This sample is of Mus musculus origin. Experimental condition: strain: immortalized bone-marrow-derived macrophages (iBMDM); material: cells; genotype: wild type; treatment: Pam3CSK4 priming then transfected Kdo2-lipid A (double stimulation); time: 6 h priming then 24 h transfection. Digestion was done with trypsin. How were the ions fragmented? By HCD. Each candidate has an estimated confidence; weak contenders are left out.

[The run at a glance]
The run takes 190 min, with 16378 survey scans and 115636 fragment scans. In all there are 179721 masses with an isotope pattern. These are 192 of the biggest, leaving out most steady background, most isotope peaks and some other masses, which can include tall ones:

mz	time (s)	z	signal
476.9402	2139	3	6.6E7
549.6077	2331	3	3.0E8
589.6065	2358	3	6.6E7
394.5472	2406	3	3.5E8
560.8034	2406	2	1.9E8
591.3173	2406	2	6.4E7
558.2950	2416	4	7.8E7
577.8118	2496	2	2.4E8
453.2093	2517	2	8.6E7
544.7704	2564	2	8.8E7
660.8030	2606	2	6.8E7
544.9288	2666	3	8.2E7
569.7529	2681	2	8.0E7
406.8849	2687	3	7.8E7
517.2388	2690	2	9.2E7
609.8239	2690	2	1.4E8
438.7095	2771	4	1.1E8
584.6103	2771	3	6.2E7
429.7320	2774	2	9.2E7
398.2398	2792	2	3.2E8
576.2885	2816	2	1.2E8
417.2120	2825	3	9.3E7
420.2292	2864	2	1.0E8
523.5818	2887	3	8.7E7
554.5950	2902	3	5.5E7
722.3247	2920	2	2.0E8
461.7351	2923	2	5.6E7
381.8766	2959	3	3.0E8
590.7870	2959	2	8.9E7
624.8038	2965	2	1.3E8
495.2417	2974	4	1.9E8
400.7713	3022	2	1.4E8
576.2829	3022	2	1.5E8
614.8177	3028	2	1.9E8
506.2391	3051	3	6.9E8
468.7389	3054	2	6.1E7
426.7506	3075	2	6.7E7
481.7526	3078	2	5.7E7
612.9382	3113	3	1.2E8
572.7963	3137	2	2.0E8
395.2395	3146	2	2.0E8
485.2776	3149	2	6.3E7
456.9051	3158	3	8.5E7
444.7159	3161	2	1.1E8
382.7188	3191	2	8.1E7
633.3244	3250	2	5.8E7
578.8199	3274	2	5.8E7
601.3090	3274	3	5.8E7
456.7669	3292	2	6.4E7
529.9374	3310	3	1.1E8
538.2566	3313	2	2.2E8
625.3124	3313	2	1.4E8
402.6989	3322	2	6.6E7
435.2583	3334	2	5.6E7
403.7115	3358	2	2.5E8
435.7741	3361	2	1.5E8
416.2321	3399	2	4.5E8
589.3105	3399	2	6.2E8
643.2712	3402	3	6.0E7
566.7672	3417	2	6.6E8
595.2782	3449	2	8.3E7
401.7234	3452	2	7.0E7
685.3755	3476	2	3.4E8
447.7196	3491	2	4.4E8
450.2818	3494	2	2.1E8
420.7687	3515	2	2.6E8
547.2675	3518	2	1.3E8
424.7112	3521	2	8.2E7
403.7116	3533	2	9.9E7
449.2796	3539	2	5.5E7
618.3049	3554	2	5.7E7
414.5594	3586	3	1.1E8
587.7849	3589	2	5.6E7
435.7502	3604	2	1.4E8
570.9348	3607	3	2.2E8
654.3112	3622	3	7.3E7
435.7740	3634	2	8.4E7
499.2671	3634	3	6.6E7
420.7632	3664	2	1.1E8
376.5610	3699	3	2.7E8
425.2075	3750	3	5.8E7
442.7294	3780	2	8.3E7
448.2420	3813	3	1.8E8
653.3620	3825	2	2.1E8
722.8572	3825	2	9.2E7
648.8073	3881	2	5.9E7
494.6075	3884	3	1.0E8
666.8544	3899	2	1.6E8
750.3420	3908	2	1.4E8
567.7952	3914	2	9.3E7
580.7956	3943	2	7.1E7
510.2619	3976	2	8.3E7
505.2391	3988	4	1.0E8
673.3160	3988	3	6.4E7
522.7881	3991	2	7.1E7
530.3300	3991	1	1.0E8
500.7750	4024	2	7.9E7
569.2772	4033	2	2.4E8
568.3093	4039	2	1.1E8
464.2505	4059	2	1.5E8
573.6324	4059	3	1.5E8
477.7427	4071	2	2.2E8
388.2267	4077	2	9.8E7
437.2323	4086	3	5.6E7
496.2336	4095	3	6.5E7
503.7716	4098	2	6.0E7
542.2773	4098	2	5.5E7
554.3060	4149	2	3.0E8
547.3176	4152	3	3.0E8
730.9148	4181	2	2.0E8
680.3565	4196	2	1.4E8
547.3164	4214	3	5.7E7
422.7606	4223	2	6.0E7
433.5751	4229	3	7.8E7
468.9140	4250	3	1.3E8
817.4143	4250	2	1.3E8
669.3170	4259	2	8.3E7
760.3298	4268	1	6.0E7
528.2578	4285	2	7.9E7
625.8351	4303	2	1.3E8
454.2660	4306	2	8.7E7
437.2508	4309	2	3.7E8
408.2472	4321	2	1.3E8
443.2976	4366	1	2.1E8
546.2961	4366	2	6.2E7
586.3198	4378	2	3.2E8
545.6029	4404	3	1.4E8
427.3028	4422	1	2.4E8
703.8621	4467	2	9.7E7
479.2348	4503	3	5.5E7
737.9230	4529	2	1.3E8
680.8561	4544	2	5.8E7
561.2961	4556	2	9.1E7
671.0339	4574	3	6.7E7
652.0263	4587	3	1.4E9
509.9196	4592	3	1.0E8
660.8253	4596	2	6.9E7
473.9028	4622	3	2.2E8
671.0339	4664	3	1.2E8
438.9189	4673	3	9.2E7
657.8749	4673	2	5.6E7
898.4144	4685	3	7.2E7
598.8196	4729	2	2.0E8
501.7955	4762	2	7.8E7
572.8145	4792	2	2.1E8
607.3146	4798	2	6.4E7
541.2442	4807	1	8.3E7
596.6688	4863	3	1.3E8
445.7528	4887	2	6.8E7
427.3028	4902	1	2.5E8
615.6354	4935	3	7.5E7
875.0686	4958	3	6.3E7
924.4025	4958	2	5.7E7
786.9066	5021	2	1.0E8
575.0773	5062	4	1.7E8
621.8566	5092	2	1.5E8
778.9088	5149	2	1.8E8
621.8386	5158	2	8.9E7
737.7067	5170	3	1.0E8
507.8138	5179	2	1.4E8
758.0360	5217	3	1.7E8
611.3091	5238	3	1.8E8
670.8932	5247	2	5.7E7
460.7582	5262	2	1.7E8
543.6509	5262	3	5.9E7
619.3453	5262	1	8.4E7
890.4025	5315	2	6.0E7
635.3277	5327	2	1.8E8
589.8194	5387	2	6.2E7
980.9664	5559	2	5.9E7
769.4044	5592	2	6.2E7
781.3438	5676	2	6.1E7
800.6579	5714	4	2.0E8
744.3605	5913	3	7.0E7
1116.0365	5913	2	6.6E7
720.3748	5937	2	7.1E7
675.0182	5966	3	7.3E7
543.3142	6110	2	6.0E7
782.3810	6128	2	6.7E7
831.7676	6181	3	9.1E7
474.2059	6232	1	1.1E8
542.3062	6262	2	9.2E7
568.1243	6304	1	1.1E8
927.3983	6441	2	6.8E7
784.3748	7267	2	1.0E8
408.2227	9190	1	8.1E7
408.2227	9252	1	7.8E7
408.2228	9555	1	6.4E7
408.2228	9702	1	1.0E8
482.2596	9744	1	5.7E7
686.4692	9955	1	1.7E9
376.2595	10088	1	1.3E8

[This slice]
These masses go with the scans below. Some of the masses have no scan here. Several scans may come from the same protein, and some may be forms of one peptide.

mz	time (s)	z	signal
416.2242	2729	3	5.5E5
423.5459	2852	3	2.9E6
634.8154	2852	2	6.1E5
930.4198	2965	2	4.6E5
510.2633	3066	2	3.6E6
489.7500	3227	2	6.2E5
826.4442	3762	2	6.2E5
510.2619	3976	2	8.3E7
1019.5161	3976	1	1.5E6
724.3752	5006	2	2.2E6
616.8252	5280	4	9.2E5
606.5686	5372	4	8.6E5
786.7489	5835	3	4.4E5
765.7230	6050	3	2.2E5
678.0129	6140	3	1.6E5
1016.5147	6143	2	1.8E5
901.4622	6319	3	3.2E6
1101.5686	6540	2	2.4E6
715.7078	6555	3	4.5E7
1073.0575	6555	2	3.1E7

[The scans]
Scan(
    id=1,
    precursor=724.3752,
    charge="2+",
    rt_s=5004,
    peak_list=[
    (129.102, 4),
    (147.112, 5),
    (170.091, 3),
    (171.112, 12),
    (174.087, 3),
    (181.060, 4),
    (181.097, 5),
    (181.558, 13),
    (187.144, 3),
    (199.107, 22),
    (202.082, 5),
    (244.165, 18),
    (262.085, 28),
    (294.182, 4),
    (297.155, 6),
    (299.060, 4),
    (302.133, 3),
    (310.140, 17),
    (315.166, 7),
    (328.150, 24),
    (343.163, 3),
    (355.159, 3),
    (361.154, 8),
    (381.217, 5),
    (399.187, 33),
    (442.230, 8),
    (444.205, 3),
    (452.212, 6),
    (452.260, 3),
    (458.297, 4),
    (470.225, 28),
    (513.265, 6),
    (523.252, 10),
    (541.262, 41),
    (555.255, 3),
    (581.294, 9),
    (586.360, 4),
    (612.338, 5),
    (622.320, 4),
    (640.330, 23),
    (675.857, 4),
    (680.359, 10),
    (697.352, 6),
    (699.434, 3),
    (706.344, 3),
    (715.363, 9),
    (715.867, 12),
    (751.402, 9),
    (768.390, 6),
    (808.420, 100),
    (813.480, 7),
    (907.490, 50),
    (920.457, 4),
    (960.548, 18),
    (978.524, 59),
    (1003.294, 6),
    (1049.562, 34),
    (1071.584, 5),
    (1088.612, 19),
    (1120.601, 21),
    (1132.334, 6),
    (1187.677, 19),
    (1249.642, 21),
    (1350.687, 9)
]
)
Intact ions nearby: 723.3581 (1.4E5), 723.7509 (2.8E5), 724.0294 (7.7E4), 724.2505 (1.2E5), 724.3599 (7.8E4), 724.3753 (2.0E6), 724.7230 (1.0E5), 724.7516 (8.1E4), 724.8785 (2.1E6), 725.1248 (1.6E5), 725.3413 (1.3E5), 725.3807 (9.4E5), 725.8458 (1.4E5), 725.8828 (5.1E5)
Peak identities: 129.10 = y1-H2O; 147.11 = y1; 171.11 = a2; 181.10 = b2-H2O; 199.11 = b2; 294.18 = y2; 302.13 = internal TEA; 310.14 = b3-H2O; 328.15 = b3; 343.16 = internal EAAA; 381.22 = y3; 399.19 = b4; 442.23 = a5; 452.21 = b5-H2O; 470.23 = b5; 513.27 = a6; 523.25 = b6-H2O; 541.26 = b6; 581.29 = y5; 612.34 = a7; 622.32 = b7-H2O; 640.33 = b7; 680.36 = y6; 697.35 = b8; 715.36 = precursor-H2O²⁺; 715.87 = precursor-NH3²⁺; 751.40 = y7; 768.39 = b9; 808.42 = y8; 907.49 = y9; 978.52 = y10; 1049.56 = y11; 1120.60 = y12; 1249.64 = y13; 1350.69 = y14
Top hit: PTEAAAVGAVEASFK (confidence 0.99)
From: Pyruvate kinase PKM (Pkm, P52480)

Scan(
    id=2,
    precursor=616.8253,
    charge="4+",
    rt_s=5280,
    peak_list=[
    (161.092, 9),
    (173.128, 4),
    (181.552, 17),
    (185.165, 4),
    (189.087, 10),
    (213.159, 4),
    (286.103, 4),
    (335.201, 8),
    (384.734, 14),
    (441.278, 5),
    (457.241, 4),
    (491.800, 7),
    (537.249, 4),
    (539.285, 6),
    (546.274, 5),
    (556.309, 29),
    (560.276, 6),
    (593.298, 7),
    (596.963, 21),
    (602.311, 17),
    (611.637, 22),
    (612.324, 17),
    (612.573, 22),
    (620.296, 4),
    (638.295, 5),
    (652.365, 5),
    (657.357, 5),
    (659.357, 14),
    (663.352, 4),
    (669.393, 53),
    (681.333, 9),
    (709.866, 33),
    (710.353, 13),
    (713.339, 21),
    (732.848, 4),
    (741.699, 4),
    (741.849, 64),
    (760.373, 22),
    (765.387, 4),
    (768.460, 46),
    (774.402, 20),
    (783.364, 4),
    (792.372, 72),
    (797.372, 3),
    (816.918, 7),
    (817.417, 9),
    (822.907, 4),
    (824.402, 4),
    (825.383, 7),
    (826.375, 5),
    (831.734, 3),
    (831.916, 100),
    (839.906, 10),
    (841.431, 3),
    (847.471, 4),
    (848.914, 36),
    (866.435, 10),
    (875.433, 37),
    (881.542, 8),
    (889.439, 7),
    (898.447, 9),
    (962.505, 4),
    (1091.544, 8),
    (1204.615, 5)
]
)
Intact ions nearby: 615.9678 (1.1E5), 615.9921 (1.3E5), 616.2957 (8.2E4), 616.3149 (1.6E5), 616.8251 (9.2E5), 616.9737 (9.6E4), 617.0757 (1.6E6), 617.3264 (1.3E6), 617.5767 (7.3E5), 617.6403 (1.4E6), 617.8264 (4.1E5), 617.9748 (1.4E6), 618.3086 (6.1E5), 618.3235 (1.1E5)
Peak identities: 185.17 = internal VI-CO; 213.16 = internal VI; 335.20 = b6²⁺; 384.73 = b7²⁺; 441.28 = b8²⁺; 457.24 = b4; 491.80 = b9²⁺; 537.25 = y4; 539.29 = b5-NH3; 556.31 = b5; 612.32 = precursor-H2O⁴⁺; 612.57 = precursor-NH3⁴⁺; 620.30 = y11²⁺; 638.30 = y5; 652.37 = b6-NH3; 669.39 = b6; 713.34 = y12²⁺; 732.85 = y13-H2O²⁺; 741.85 = y13²⁺; 760.37 = y14-CH4SO²⁺; 768.46 = b7; 783.36 = y14-H2O²⁺; 792.37 = y14²⁺; 816.92 = y15-CH4SO²⁺; 817.42 = y15-CH4SO²⁺+i; 839.91 = y15-H2O²⁺; 848.91 = y15²⁺; 881.54 = b8; 889.44 = y16-H2O²⁺; 898.45 = y16²⁺
Top hit: K(+57.02)GDVVIVLTGWRPGSGFTNTM(+15.99)R (confidence 0.25) or KGD(+57.02)VVIVLTGWRPGSGFTNTM(+15.99)R (confidence 0.10)
From: Pyruvate kinase PKM (Pkm, P52480), if the peptide is right

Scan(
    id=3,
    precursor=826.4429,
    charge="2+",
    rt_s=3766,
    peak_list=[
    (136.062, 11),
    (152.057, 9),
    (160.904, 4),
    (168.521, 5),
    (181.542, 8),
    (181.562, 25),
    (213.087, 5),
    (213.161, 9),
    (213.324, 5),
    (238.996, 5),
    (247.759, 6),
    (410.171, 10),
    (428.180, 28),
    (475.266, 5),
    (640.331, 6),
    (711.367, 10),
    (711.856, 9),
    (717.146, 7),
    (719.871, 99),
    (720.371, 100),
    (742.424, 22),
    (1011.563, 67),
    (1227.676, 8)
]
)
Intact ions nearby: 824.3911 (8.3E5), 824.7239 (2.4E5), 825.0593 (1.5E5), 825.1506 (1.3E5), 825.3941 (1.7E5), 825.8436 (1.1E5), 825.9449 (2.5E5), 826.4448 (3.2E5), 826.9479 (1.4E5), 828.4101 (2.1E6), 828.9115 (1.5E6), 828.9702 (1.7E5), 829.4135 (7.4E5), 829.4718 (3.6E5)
Peak identities: none
Top hit: unknown

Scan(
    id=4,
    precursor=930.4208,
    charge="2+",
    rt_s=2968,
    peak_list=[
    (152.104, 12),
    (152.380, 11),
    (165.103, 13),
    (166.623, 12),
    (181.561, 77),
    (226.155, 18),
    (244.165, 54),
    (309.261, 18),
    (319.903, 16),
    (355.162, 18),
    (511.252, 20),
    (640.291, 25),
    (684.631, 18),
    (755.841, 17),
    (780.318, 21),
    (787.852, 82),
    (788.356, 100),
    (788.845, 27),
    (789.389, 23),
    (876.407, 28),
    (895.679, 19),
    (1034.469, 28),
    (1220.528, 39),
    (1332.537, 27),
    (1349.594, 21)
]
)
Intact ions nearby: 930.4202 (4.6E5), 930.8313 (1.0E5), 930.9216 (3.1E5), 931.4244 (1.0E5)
Peak identities: 226.16 = y2-H2O; 244.17 = y2; 355.16 = internal PQE; 511.25 = b5; 640.29 = b6; 787.85 = y15²⁺; 788.36 = y15²⁺+i; 789.39 = y7; 876.41 = y8; 1034.47 = y10; 1220.53 = y12; 1332.54 = y13-NH3; 1349.59 = y13
Top hit: VADPQEGESASPM(+15.99)VSDPK (confidence 0.90)
From: Tetratricopeptide repeat protein 1 (Ttc1, Q91Z38)

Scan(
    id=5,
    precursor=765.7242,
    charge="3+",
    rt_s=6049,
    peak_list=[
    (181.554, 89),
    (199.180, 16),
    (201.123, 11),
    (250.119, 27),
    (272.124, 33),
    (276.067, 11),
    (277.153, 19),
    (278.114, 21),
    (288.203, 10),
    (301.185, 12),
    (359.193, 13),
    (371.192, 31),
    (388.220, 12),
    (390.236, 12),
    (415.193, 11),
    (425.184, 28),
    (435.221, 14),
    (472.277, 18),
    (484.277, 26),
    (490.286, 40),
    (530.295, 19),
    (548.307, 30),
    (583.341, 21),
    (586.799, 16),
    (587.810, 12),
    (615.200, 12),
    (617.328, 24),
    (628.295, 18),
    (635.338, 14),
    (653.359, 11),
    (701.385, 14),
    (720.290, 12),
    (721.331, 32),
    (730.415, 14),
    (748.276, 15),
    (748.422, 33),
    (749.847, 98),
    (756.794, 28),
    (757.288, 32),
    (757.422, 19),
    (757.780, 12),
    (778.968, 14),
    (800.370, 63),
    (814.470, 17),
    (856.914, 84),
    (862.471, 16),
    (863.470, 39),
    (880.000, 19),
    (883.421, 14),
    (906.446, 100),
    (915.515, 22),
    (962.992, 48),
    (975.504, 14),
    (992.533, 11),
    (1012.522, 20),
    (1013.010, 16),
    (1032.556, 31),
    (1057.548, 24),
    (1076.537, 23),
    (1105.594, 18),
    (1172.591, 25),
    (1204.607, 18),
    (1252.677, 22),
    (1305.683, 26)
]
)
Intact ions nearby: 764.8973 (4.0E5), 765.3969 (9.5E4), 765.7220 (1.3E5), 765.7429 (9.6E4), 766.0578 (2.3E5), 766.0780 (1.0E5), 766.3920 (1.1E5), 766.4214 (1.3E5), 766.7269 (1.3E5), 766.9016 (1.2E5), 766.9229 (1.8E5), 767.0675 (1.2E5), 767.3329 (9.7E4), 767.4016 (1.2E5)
Peak identities: 272.12 = b3; 371.19 = b4; 484.28 = b5; 583.34 = b6; 628.30 = y11²⁺; 721.33 = y12²⁺; 749.85 = y13²⁺; 800.37 = y14²⁺; 856.91 = y15²⁺; 906.45 = y16²⁺; 962.99 = y17²⁺; 1012.52 = y18²⁺
Top hit: GDVVIVLTGWRP(+15.99)GSGFTNTM(+15.99)R (confidence 0.30)
From: Pyruvate kinase PKM (Pkm, P52480), if the peptide is right

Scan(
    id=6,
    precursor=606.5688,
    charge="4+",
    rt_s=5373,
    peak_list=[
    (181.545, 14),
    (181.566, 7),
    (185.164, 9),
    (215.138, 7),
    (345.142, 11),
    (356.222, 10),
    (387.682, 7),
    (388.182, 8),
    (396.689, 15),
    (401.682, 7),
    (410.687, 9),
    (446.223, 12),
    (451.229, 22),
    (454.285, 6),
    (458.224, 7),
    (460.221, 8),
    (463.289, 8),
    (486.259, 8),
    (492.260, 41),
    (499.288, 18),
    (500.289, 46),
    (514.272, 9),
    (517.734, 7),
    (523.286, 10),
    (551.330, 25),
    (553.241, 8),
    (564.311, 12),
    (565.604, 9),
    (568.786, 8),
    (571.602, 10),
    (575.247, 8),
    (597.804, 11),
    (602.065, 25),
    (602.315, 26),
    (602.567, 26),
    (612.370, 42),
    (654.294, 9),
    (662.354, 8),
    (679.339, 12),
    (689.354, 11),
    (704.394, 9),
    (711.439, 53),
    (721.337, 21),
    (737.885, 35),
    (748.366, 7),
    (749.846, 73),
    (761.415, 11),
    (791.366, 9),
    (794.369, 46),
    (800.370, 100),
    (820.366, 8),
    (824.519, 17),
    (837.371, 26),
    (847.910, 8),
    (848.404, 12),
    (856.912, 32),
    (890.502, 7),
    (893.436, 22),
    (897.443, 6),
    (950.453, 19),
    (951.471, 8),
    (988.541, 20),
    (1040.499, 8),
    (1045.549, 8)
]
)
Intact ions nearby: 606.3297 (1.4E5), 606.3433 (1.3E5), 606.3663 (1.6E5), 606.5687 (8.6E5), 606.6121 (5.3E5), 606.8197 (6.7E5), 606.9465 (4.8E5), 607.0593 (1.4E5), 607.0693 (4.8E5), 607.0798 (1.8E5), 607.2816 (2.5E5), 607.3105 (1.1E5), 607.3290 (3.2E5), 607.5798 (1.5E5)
Peak identities: 215.14 = internal LT; 356.22 = b7²⁺; 454.29 = b9-H2O²⁺; 463.29 = b9²⁺; 499.29 = b5; 553.24 = y4; 571.60 = y15³⁺; 602.07 = precursor-H2O⁴⁺; 602.32 = precursor-NH3⁴⁺; 602.57 = precursor-NH3⁴⁺+i; 612.37 = b6; 654.29 = y5; 662.35 = b19³⁺; 711.44 = b7; 721.34 = y12²⁺; 749.85 = y13²⁺; 791.37 = y14-H2O²⁺; 800.37 = y14²⁺; 824.52 = b8; 847.91 = y15-H2O²⁺; 848.40 = y15-NH3²⁺; 856.91 = y15²⁺; 897.44 = y16-H2O²⁺
Top hit: KGDVVIVLTGWRPGSGFTNTM(+31.99)R (confidence 0.40)
From: Pyruvate kinase PKM (Pkm, P52480), if the peptide is right

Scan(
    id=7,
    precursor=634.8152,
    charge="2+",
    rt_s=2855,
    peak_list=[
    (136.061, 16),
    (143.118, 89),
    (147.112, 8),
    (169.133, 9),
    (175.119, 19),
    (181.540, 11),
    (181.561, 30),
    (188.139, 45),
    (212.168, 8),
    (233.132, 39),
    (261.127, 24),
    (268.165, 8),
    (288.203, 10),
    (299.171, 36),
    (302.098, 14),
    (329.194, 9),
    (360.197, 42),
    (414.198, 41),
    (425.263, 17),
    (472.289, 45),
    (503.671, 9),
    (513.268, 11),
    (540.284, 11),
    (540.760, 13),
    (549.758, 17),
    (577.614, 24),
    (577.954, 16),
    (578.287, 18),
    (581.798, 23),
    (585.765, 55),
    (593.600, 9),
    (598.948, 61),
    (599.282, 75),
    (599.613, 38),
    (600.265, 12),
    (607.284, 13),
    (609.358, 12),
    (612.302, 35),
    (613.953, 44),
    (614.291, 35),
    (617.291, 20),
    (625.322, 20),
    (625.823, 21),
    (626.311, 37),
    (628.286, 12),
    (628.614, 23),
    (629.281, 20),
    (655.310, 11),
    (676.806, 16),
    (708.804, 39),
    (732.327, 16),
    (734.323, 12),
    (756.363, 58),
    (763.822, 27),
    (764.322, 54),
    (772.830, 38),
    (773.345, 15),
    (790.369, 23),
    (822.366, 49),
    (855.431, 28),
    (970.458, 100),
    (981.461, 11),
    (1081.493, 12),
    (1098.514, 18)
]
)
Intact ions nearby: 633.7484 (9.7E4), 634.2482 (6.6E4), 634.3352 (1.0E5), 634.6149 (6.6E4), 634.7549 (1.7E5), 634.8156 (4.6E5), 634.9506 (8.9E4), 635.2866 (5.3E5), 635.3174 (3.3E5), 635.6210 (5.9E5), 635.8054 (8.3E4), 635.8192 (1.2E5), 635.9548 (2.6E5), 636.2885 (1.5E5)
Peak identities: 143.12 = a1; 175.12 = y1; 288.20 = y2; 299.17 = b2; 414.20 = b3; 425.26 = y3; 513.27 = b4; 540.28 = y4; 540.76 = y9-H2O²⁺; 549.76 = y9²⁺; 655.31 = y5; 756.36 = y6; 855.43 = y7; 970.46 = y8; 1081.49 = y9-NH3; 1098.51 = y9
Top hit: (+57.02)-LQDVTDDHIR (confidence 0.85)
From: Flavin reductase (NADPH) (Blvrb, Q923D2)

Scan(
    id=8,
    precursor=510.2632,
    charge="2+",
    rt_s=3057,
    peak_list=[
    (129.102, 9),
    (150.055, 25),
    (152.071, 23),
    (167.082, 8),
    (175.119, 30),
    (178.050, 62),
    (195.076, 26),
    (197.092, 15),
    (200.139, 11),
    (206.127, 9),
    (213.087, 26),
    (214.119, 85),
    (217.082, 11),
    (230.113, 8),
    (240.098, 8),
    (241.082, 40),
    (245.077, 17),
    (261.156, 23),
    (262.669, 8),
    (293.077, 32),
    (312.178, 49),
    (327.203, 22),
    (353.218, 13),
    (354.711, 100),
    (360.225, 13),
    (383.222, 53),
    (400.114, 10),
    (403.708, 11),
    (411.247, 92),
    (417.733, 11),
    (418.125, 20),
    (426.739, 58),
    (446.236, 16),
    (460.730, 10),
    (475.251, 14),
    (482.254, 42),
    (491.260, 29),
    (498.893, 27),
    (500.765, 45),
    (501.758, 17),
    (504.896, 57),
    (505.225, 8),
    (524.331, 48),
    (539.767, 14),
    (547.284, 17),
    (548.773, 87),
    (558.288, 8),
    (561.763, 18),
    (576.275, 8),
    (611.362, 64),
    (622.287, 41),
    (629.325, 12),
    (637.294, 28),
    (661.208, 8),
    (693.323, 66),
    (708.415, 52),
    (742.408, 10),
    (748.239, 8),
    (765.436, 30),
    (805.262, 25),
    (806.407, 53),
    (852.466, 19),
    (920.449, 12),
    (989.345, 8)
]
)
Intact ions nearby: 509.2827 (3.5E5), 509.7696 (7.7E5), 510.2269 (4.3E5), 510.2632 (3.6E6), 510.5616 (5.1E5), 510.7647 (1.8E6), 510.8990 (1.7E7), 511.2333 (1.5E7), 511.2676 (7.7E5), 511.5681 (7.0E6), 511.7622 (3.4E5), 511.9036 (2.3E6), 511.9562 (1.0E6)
Peak identities: none
Top hit: unassigned

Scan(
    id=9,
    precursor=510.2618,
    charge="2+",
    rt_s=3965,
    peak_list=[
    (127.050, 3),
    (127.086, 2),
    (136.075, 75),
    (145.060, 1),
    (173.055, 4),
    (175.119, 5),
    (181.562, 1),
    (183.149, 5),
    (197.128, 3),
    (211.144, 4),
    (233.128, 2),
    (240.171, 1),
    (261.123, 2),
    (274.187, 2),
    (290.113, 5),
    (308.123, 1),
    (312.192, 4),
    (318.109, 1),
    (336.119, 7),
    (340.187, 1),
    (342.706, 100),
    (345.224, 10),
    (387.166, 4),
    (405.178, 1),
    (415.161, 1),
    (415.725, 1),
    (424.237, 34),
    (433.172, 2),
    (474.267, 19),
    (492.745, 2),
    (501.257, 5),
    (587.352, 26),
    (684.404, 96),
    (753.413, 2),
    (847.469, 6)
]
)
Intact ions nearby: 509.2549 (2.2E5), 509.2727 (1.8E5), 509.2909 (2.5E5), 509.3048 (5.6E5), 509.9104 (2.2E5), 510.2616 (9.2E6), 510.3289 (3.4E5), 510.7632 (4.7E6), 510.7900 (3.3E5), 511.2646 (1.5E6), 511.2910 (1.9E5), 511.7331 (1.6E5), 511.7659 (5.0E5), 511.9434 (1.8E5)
Peak identities: 136.08 = imm Y; 145.06 = a2; 173.06 = b2; 175.12 = y1; 183.15 = internal PL-CO; 211.14 = internal PL; 233.13 = internal YP-CO; 261.12 = internal YP; 274.19 = y2; 308.12 = a3; 318.11 = b3-H2O; 336.12 = b3; 340.19 = internal PLE; 342.71 = y6²⁺; 345.22 = y3; 405.18 = a4; 415.16 = b4-H2O; 415.73 = y7-NH3²⁺; 424.24 = y7²⁺; 433.17 = b4; 474.27 = y4; 501.26 = precursor-H2O²⁺; 587.35 = y5; 684.40 = y6; 847.47 = y7
Top hit: GDYPLEAVR (confidence 0.99)
From: Pyruvate kinase PKM (Pkm, P52480)

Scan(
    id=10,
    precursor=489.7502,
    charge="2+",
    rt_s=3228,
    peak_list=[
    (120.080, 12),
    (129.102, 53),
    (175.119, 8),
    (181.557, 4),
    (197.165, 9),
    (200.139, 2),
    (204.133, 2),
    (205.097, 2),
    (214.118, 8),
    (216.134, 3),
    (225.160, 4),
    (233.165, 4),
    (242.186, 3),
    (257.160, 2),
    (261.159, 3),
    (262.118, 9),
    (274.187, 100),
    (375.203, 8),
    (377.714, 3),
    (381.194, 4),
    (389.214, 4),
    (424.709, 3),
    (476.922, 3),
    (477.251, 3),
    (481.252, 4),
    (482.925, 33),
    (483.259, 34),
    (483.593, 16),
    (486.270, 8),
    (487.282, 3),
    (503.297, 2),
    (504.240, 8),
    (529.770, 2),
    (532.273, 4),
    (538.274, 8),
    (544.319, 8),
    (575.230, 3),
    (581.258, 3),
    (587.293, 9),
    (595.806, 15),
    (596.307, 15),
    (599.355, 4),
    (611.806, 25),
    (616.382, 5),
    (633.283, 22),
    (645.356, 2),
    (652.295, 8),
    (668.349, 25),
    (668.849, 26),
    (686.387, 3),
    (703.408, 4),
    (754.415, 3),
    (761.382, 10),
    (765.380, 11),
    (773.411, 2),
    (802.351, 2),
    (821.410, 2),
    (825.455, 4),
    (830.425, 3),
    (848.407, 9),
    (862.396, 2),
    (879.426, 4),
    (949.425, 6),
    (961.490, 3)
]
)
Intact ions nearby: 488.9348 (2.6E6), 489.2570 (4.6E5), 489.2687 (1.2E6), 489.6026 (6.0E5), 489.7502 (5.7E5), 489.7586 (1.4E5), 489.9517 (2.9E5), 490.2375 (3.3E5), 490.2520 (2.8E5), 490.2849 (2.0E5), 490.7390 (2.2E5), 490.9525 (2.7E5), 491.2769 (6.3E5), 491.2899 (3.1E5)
Peak identities: 129.10 = y1-H2O; 204.13 = y2; 214.12 = b2; 581.26 = y5; 652.30 = y6; 765.38 = y7; 862.40 = y8-NH3; 879.43 = y8
Top hit: VNLAM(+31.99)DVGK (confidence 0.40)
From: Pyruvate kinase PKM (Pkm, P52480), if the peptide is right

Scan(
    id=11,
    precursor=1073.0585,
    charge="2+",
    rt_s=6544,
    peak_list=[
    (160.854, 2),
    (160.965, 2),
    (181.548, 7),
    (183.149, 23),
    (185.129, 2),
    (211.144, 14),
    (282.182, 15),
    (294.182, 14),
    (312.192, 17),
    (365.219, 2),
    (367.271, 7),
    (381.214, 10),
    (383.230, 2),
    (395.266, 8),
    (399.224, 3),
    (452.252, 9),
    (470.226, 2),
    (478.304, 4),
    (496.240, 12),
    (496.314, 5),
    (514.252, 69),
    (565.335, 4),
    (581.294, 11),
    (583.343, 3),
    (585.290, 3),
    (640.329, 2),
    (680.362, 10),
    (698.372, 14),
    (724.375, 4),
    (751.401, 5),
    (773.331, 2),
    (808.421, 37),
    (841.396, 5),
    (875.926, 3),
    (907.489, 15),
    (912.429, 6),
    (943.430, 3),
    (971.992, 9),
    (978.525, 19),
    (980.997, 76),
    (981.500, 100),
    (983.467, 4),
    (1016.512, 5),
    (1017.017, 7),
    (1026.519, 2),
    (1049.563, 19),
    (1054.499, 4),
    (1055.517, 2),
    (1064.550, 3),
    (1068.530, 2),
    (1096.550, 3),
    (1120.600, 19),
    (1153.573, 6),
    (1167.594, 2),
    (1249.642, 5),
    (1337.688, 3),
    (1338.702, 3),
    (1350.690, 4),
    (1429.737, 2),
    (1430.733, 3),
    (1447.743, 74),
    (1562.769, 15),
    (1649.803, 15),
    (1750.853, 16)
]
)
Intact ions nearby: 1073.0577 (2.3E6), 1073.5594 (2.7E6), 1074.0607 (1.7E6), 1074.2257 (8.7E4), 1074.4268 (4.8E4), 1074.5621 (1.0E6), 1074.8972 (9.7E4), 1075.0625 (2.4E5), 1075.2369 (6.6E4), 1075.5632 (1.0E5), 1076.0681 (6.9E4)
Relative to scan 1, this peptide measures about 697.37 Da heavier. The peaks in common include that scan's y7, y8, y9, y10, y11, y12, y13 and y14. Moved by the same mass: that scan's b4 to 1096.55 (b11 here), b5 to 1167.59 (b12 here), b7 to 1337.69 (b14 here).
Peak identities: 183.15 = internal PI-CO; 185.13 = b2; 211.14 = internal PI; 282.18 = b3; 294.18 = y2; 312.19 = internal PIT; 367.27 = a4; 381.21 = y3; 383.23 = internal APIT; 395.27 = b4; 399.22 = internal PITS; 452.25 = y4; 470.23 = internal PTEAA; 478.30 = b5-H2O; 496.31 = b5; 514.25 = internal PITSD; 565.34 = b6-H2O; 581.29 = y5; 583.34 = b6; 680.36 = y6; 698.37 = b7; 724.38 = y15²⁺; 751.40 = y7; 808.42 = y8; 875.93 = y18²⁺; 907.49 = y9; 971.99 = y20-H2O²⁺; 978.53 = y10; 981.00 = y20²⁺; 981.50 = y20²⁺+i; 1016.51 = y21²⁺; 1017.02 = y21²⁺+i; 1049.56 = y11; 1064.55 = precursor-NH3²⁺; 1096.55 = b11; 1120.60 = y12; 1167.59 = b12; 1249.64 = y13; 1337.69 = b14; 1338.70 = b14+i; 1350.69 = y14; 1429.74 = y15-H2O; 1430.73 = y15-H2O+i; 1447.74 = y15; 1562.77 = y16; 1649.80 = y17; 1750.85 = y18
Top hit: LAPITSDPTEAAAVGAVEASFK (confidence 0.99)
From: Pyruvate kinase PKM (Pkm, P52480)

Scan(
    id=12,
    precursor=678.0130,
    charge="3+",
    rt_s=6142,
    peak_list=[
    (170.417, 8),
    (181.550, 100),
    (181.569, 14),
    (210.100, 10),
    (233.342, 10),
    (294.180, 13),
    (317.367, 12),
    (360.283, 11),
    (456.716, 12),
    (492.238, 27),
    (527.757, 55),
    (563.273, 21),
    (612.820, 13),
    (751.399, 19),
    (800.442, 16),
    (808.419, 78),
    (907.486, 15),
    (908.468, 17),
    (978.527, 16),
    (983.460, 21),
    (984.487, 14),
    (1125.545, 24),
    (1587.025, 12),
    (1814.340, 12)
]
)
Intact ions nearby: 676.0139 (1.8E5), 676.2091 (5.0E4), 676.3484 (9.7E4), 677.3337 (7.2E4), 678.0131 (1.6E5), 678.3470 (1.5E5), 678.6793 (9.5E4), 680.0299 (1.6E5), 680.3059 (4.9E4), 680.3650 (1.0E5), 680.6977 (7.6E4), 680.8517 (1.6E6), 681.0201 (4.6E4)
Relative to scan 11, the neutral mass is about 113.09 Da lighter. The peaks in common include that scan's y2, y7, y8, y9 and y10. Shifted by that mass: scan 11's b11 to 983.46 (b10 here).
Peak identities: 294.18 = y2; 563.27 = y5-H2O; 751.40 = y7; 808.42 = y8; 907.49 = y9; 978.53 = y10; 983.46 = b10; 1125.55 = b12
Top hit: APITSDPTEAAAVGAVEASFK (confidence 0.90)
From: Pyruvate kinase PKM (Pkm, P52480)

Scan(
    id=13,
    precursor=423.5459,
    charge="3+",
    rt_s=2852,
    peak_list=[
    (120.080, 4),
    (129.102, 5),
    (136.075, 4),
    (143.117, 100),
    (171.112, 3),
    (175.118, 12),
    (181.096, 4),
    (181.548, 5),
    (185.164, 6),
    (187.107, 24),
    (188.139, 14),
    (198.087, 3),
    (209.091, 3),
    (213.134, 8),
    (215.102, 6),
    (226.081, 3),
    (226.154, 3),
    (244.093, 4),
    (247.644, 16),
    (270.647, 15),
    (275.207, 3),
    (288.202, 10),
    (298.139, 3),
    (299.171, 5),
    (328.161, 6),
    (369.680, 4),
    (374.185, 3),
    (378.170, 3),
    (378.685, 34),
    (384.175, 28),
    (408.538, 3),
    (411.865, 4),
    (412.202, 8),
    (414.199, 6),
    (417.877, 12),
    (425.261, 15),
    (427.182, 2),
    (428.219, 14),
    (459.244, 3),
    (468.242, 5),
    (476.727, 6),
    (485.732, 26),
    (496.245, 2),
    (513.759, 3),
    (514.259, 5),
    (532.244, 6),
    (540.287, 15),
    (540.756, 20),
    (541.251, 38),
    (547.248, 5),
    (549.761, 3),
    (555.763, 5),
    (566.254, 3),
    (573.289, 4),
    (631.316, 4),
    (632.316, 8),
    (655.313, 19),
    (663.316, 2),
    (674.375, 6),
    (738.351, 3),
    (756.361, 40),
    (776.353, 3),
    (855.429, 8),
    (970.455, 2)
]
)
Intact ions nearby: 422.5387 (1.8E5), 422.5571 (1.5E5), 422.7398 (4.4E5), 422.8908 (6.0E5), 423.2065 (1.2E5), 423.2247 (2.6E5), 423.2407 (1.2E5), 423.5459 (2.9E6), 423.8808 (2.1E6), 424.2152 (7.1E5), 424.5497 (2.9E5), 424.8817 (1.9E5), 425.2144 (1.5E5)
Same neutral mass as scan 7, in a different charge state and at about the same time. Shared peaks include that scan's y2, y3, y4, y5, y6, y7, y8 and y9²⁺.
Peak identities: 143.12 = a1; 171.11 = b1; 175.12 = y1; 187.11 = internal DV-CO; 213.13 = y3²⁺; 215.10 = internal DV; 244.09 = internal QD; 270.65 = y4²⁺; 288.20 = y2; 299.17 = b2; 328.16 = y5²⁺; 369.68 = y6-H2O²⁺; 378.69 = y6²⁺; 414.20 = b3; 425.26 = y3; 428.22 = y7²⁺; 476.73 = y8-H2O²⁺; 485.73 = y8²⁺; 540.29 = y4; 540.76 = y9-H2O²⁺; 541.25 = y9-NH3²⁺; 549.76 = y9²⁺; 655.31 = y5; 738.35 = y6-H2O; 756.36 = y6; 855.43 = y7; 970.46 = y8
Top hit: (+57.02)-LQDVTDDHIR (confidence 0.90)
From: Flavin reductase (NADPH) (Blvrb, Q923D2)

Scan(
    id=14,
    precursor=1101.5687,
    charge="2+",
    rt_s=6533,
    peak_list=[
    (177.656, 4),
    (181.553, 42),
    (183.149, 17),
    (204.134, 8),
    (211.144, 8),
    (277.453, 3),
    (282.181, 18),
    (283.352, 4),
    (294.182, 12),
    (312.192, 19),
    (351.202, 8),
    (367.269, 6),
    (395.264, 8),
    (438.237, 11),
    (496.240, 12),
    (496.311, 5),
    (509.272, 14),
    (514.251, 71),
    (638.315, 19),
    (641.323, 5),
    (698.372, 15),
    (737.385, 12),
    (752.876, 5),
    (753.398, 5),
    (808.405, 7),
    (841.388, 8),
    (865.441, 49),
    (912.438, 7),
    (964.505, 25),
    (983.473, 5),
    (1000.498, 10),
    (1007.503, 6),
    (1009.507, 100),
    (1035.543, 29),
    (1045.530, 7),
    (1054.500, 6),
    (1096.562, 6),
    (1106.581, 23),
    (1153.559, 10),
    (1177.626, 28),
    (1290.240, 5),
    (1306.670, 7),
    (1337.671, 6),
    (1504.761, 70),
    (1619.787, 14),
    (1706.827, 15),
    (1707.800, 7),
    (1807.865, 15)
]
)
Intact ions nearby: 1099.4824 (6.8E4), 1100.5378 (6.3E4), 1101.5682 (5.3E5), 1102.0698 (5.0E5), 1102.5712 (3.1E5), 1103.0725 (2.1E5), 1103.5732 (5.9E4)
Peak identities: none
Top hit: unidentified

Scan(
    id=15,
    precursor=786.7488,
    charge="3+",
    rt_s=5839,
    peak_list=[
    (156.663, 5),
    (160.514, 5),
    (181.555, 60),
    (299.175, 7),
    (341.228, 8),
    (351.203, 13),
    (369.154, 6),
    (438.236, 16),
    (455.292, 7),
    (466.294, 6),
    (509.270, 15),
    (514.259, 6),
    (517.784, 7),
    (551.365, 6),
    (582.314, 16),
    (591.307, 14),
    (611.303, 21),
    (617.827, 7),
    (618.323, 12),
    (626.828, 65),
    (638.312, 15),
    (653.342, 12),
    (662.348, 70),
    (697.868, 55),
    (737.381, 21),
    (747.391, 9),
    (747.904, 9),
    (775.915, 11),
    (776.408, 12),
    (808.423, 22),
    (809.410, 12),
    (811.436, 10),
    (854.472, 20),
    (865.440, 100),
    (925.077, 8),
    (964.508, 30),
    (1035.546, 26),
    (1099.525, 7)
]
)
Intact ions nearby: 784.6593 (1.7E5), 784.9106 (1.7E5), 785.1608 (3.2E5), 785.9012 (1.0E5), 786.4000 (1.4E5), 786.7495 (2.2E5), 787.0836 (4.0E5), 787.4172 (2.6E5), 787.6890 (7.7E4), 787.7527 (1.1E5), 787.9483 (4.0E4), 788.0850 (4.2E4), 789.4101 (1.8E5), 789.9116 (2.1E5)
Peak identities: none
Top hit: no confident match

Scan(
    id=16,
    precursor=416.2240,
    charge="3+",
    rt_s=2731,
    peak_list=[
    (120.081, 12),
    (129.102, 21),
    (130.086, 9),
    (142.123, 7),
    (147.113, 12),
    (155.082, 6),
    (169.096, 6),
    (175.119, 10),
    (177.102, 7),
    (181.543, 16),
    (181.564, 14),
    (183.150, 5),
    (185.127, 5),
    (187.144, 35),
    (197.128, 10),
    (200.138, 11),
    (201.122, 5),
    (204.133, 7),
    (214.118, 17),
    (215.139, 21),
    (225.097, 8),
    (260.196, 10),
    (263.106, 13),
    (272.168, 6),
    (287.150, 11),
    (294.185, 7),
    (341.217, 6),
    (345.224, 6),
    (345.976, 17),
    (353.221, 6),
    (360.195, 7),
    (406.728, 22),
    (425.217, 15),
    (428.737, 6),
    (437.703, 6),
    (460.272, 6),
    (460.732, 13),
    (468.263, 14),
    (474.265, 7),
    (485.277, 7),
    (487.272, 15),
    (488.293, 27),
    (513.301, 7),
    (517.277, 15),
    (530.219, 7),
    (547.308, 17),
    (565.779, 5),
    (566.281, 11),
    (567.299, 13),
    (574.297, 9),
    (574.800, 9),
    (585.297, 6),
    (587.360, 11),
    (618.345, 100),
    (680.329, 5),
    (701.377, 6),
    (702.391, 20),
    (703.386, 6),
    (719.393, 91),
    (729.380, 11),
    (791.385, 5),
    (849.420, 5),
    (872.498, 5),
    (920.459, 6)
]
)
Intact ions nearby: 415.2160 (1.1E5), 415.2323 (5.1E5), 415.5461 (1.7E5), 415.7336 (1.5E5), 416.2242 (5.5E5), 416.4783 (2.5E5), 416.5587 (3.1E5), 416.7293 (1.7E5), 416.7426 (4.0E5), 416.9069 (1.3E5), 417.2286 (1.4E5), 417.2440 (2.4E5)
Peak identities: 175.12 = y1; 214.12 = b2; 294.19 = y5²⁺; 425.22 = y7²⁺; 428.74 = y8-CH4SO²⁺; 460.73 = y8²⁺; 485.28 = y9-CH4SO²⁺; 488.29 = y4; 517.28 = y9²⁺; 565.78 = y10-NH3²⁺; 574.30 = y10²⁺; 574.80 = y10²⁺+i; 587.36 = y5; 702.39 = y6; 849.42 = y7; 920.46 = y8
Top hit: VNLAM(+15.99)DVGK(+57.02)AR (confidence 0.70)
From: Pyruvate kinase PKM (Pkm, P52480), if the peptide is right

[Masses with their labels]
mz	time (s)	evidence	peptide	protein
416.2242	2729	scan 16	VNLAM(+15.99)DVGK(+57.02)AR (uncertain)	Pkm, if the peptide is right
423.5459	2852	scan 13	(+57.02)-LQDVTDDHIR	Blvrb
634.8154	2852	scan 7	(+57.02)-LQDVTDDHIR	Blvrb
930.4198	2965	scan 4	VADPQEGESASPM(+15.99)VSDPK	Ttc1
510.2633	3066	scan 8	unknown	-
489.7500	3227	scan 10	VNLAM(+31.99)DVGK (only a guess)	Pkm, if the peptide is right
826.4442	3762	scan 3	unknown	-
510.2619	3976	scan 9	GDYPLEAVR	Pkm
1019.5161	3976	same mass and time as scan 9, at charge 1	GDYPLEAVR	Pkm
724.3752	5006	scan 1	PTEAAAVGAVEASFK	Pkm
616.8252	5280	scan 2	K(+57.02)GDVVIVLTGWRPGSGFTNTM(+15.99)R (only a guess)	Pkm, if the peptide is right
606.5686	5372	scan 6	KGDVVIVLTGWRPGSGFTNTM(+31.99)R (only a guess)	Pkm, if the peptide is right
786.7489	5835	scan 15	unknown	-
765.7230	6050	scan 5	GDVVIVLTGWRP(+15.99)GSGFTNTM(+15.99)R (only a guess)	Pkm, if the peptide is right
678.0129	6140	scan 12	APITSDPTEAAAVGAVEASFK	Pkm
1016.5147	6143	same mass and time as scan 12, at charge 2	APITSDPTEAAAVGAVEASFK	Pkm
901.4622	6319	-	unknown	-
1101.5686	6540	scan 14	unknown	-
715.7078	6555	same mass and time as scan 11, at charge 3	LAPITSDPTEAAAVGAVEASFK	Pkm
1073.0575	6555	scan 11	LAPITSDPTEAAAVGAVEASFK	Pkm

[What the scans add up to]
- Scans 1, 9, 11 and 12: 4 peptides of Pyruvate kinase PKM (Pkm, P52480). These scans cover residues 368-376 and 401-422 of its 531 residues. Scans 2, 5, 6, 10 and 16 may belong here too.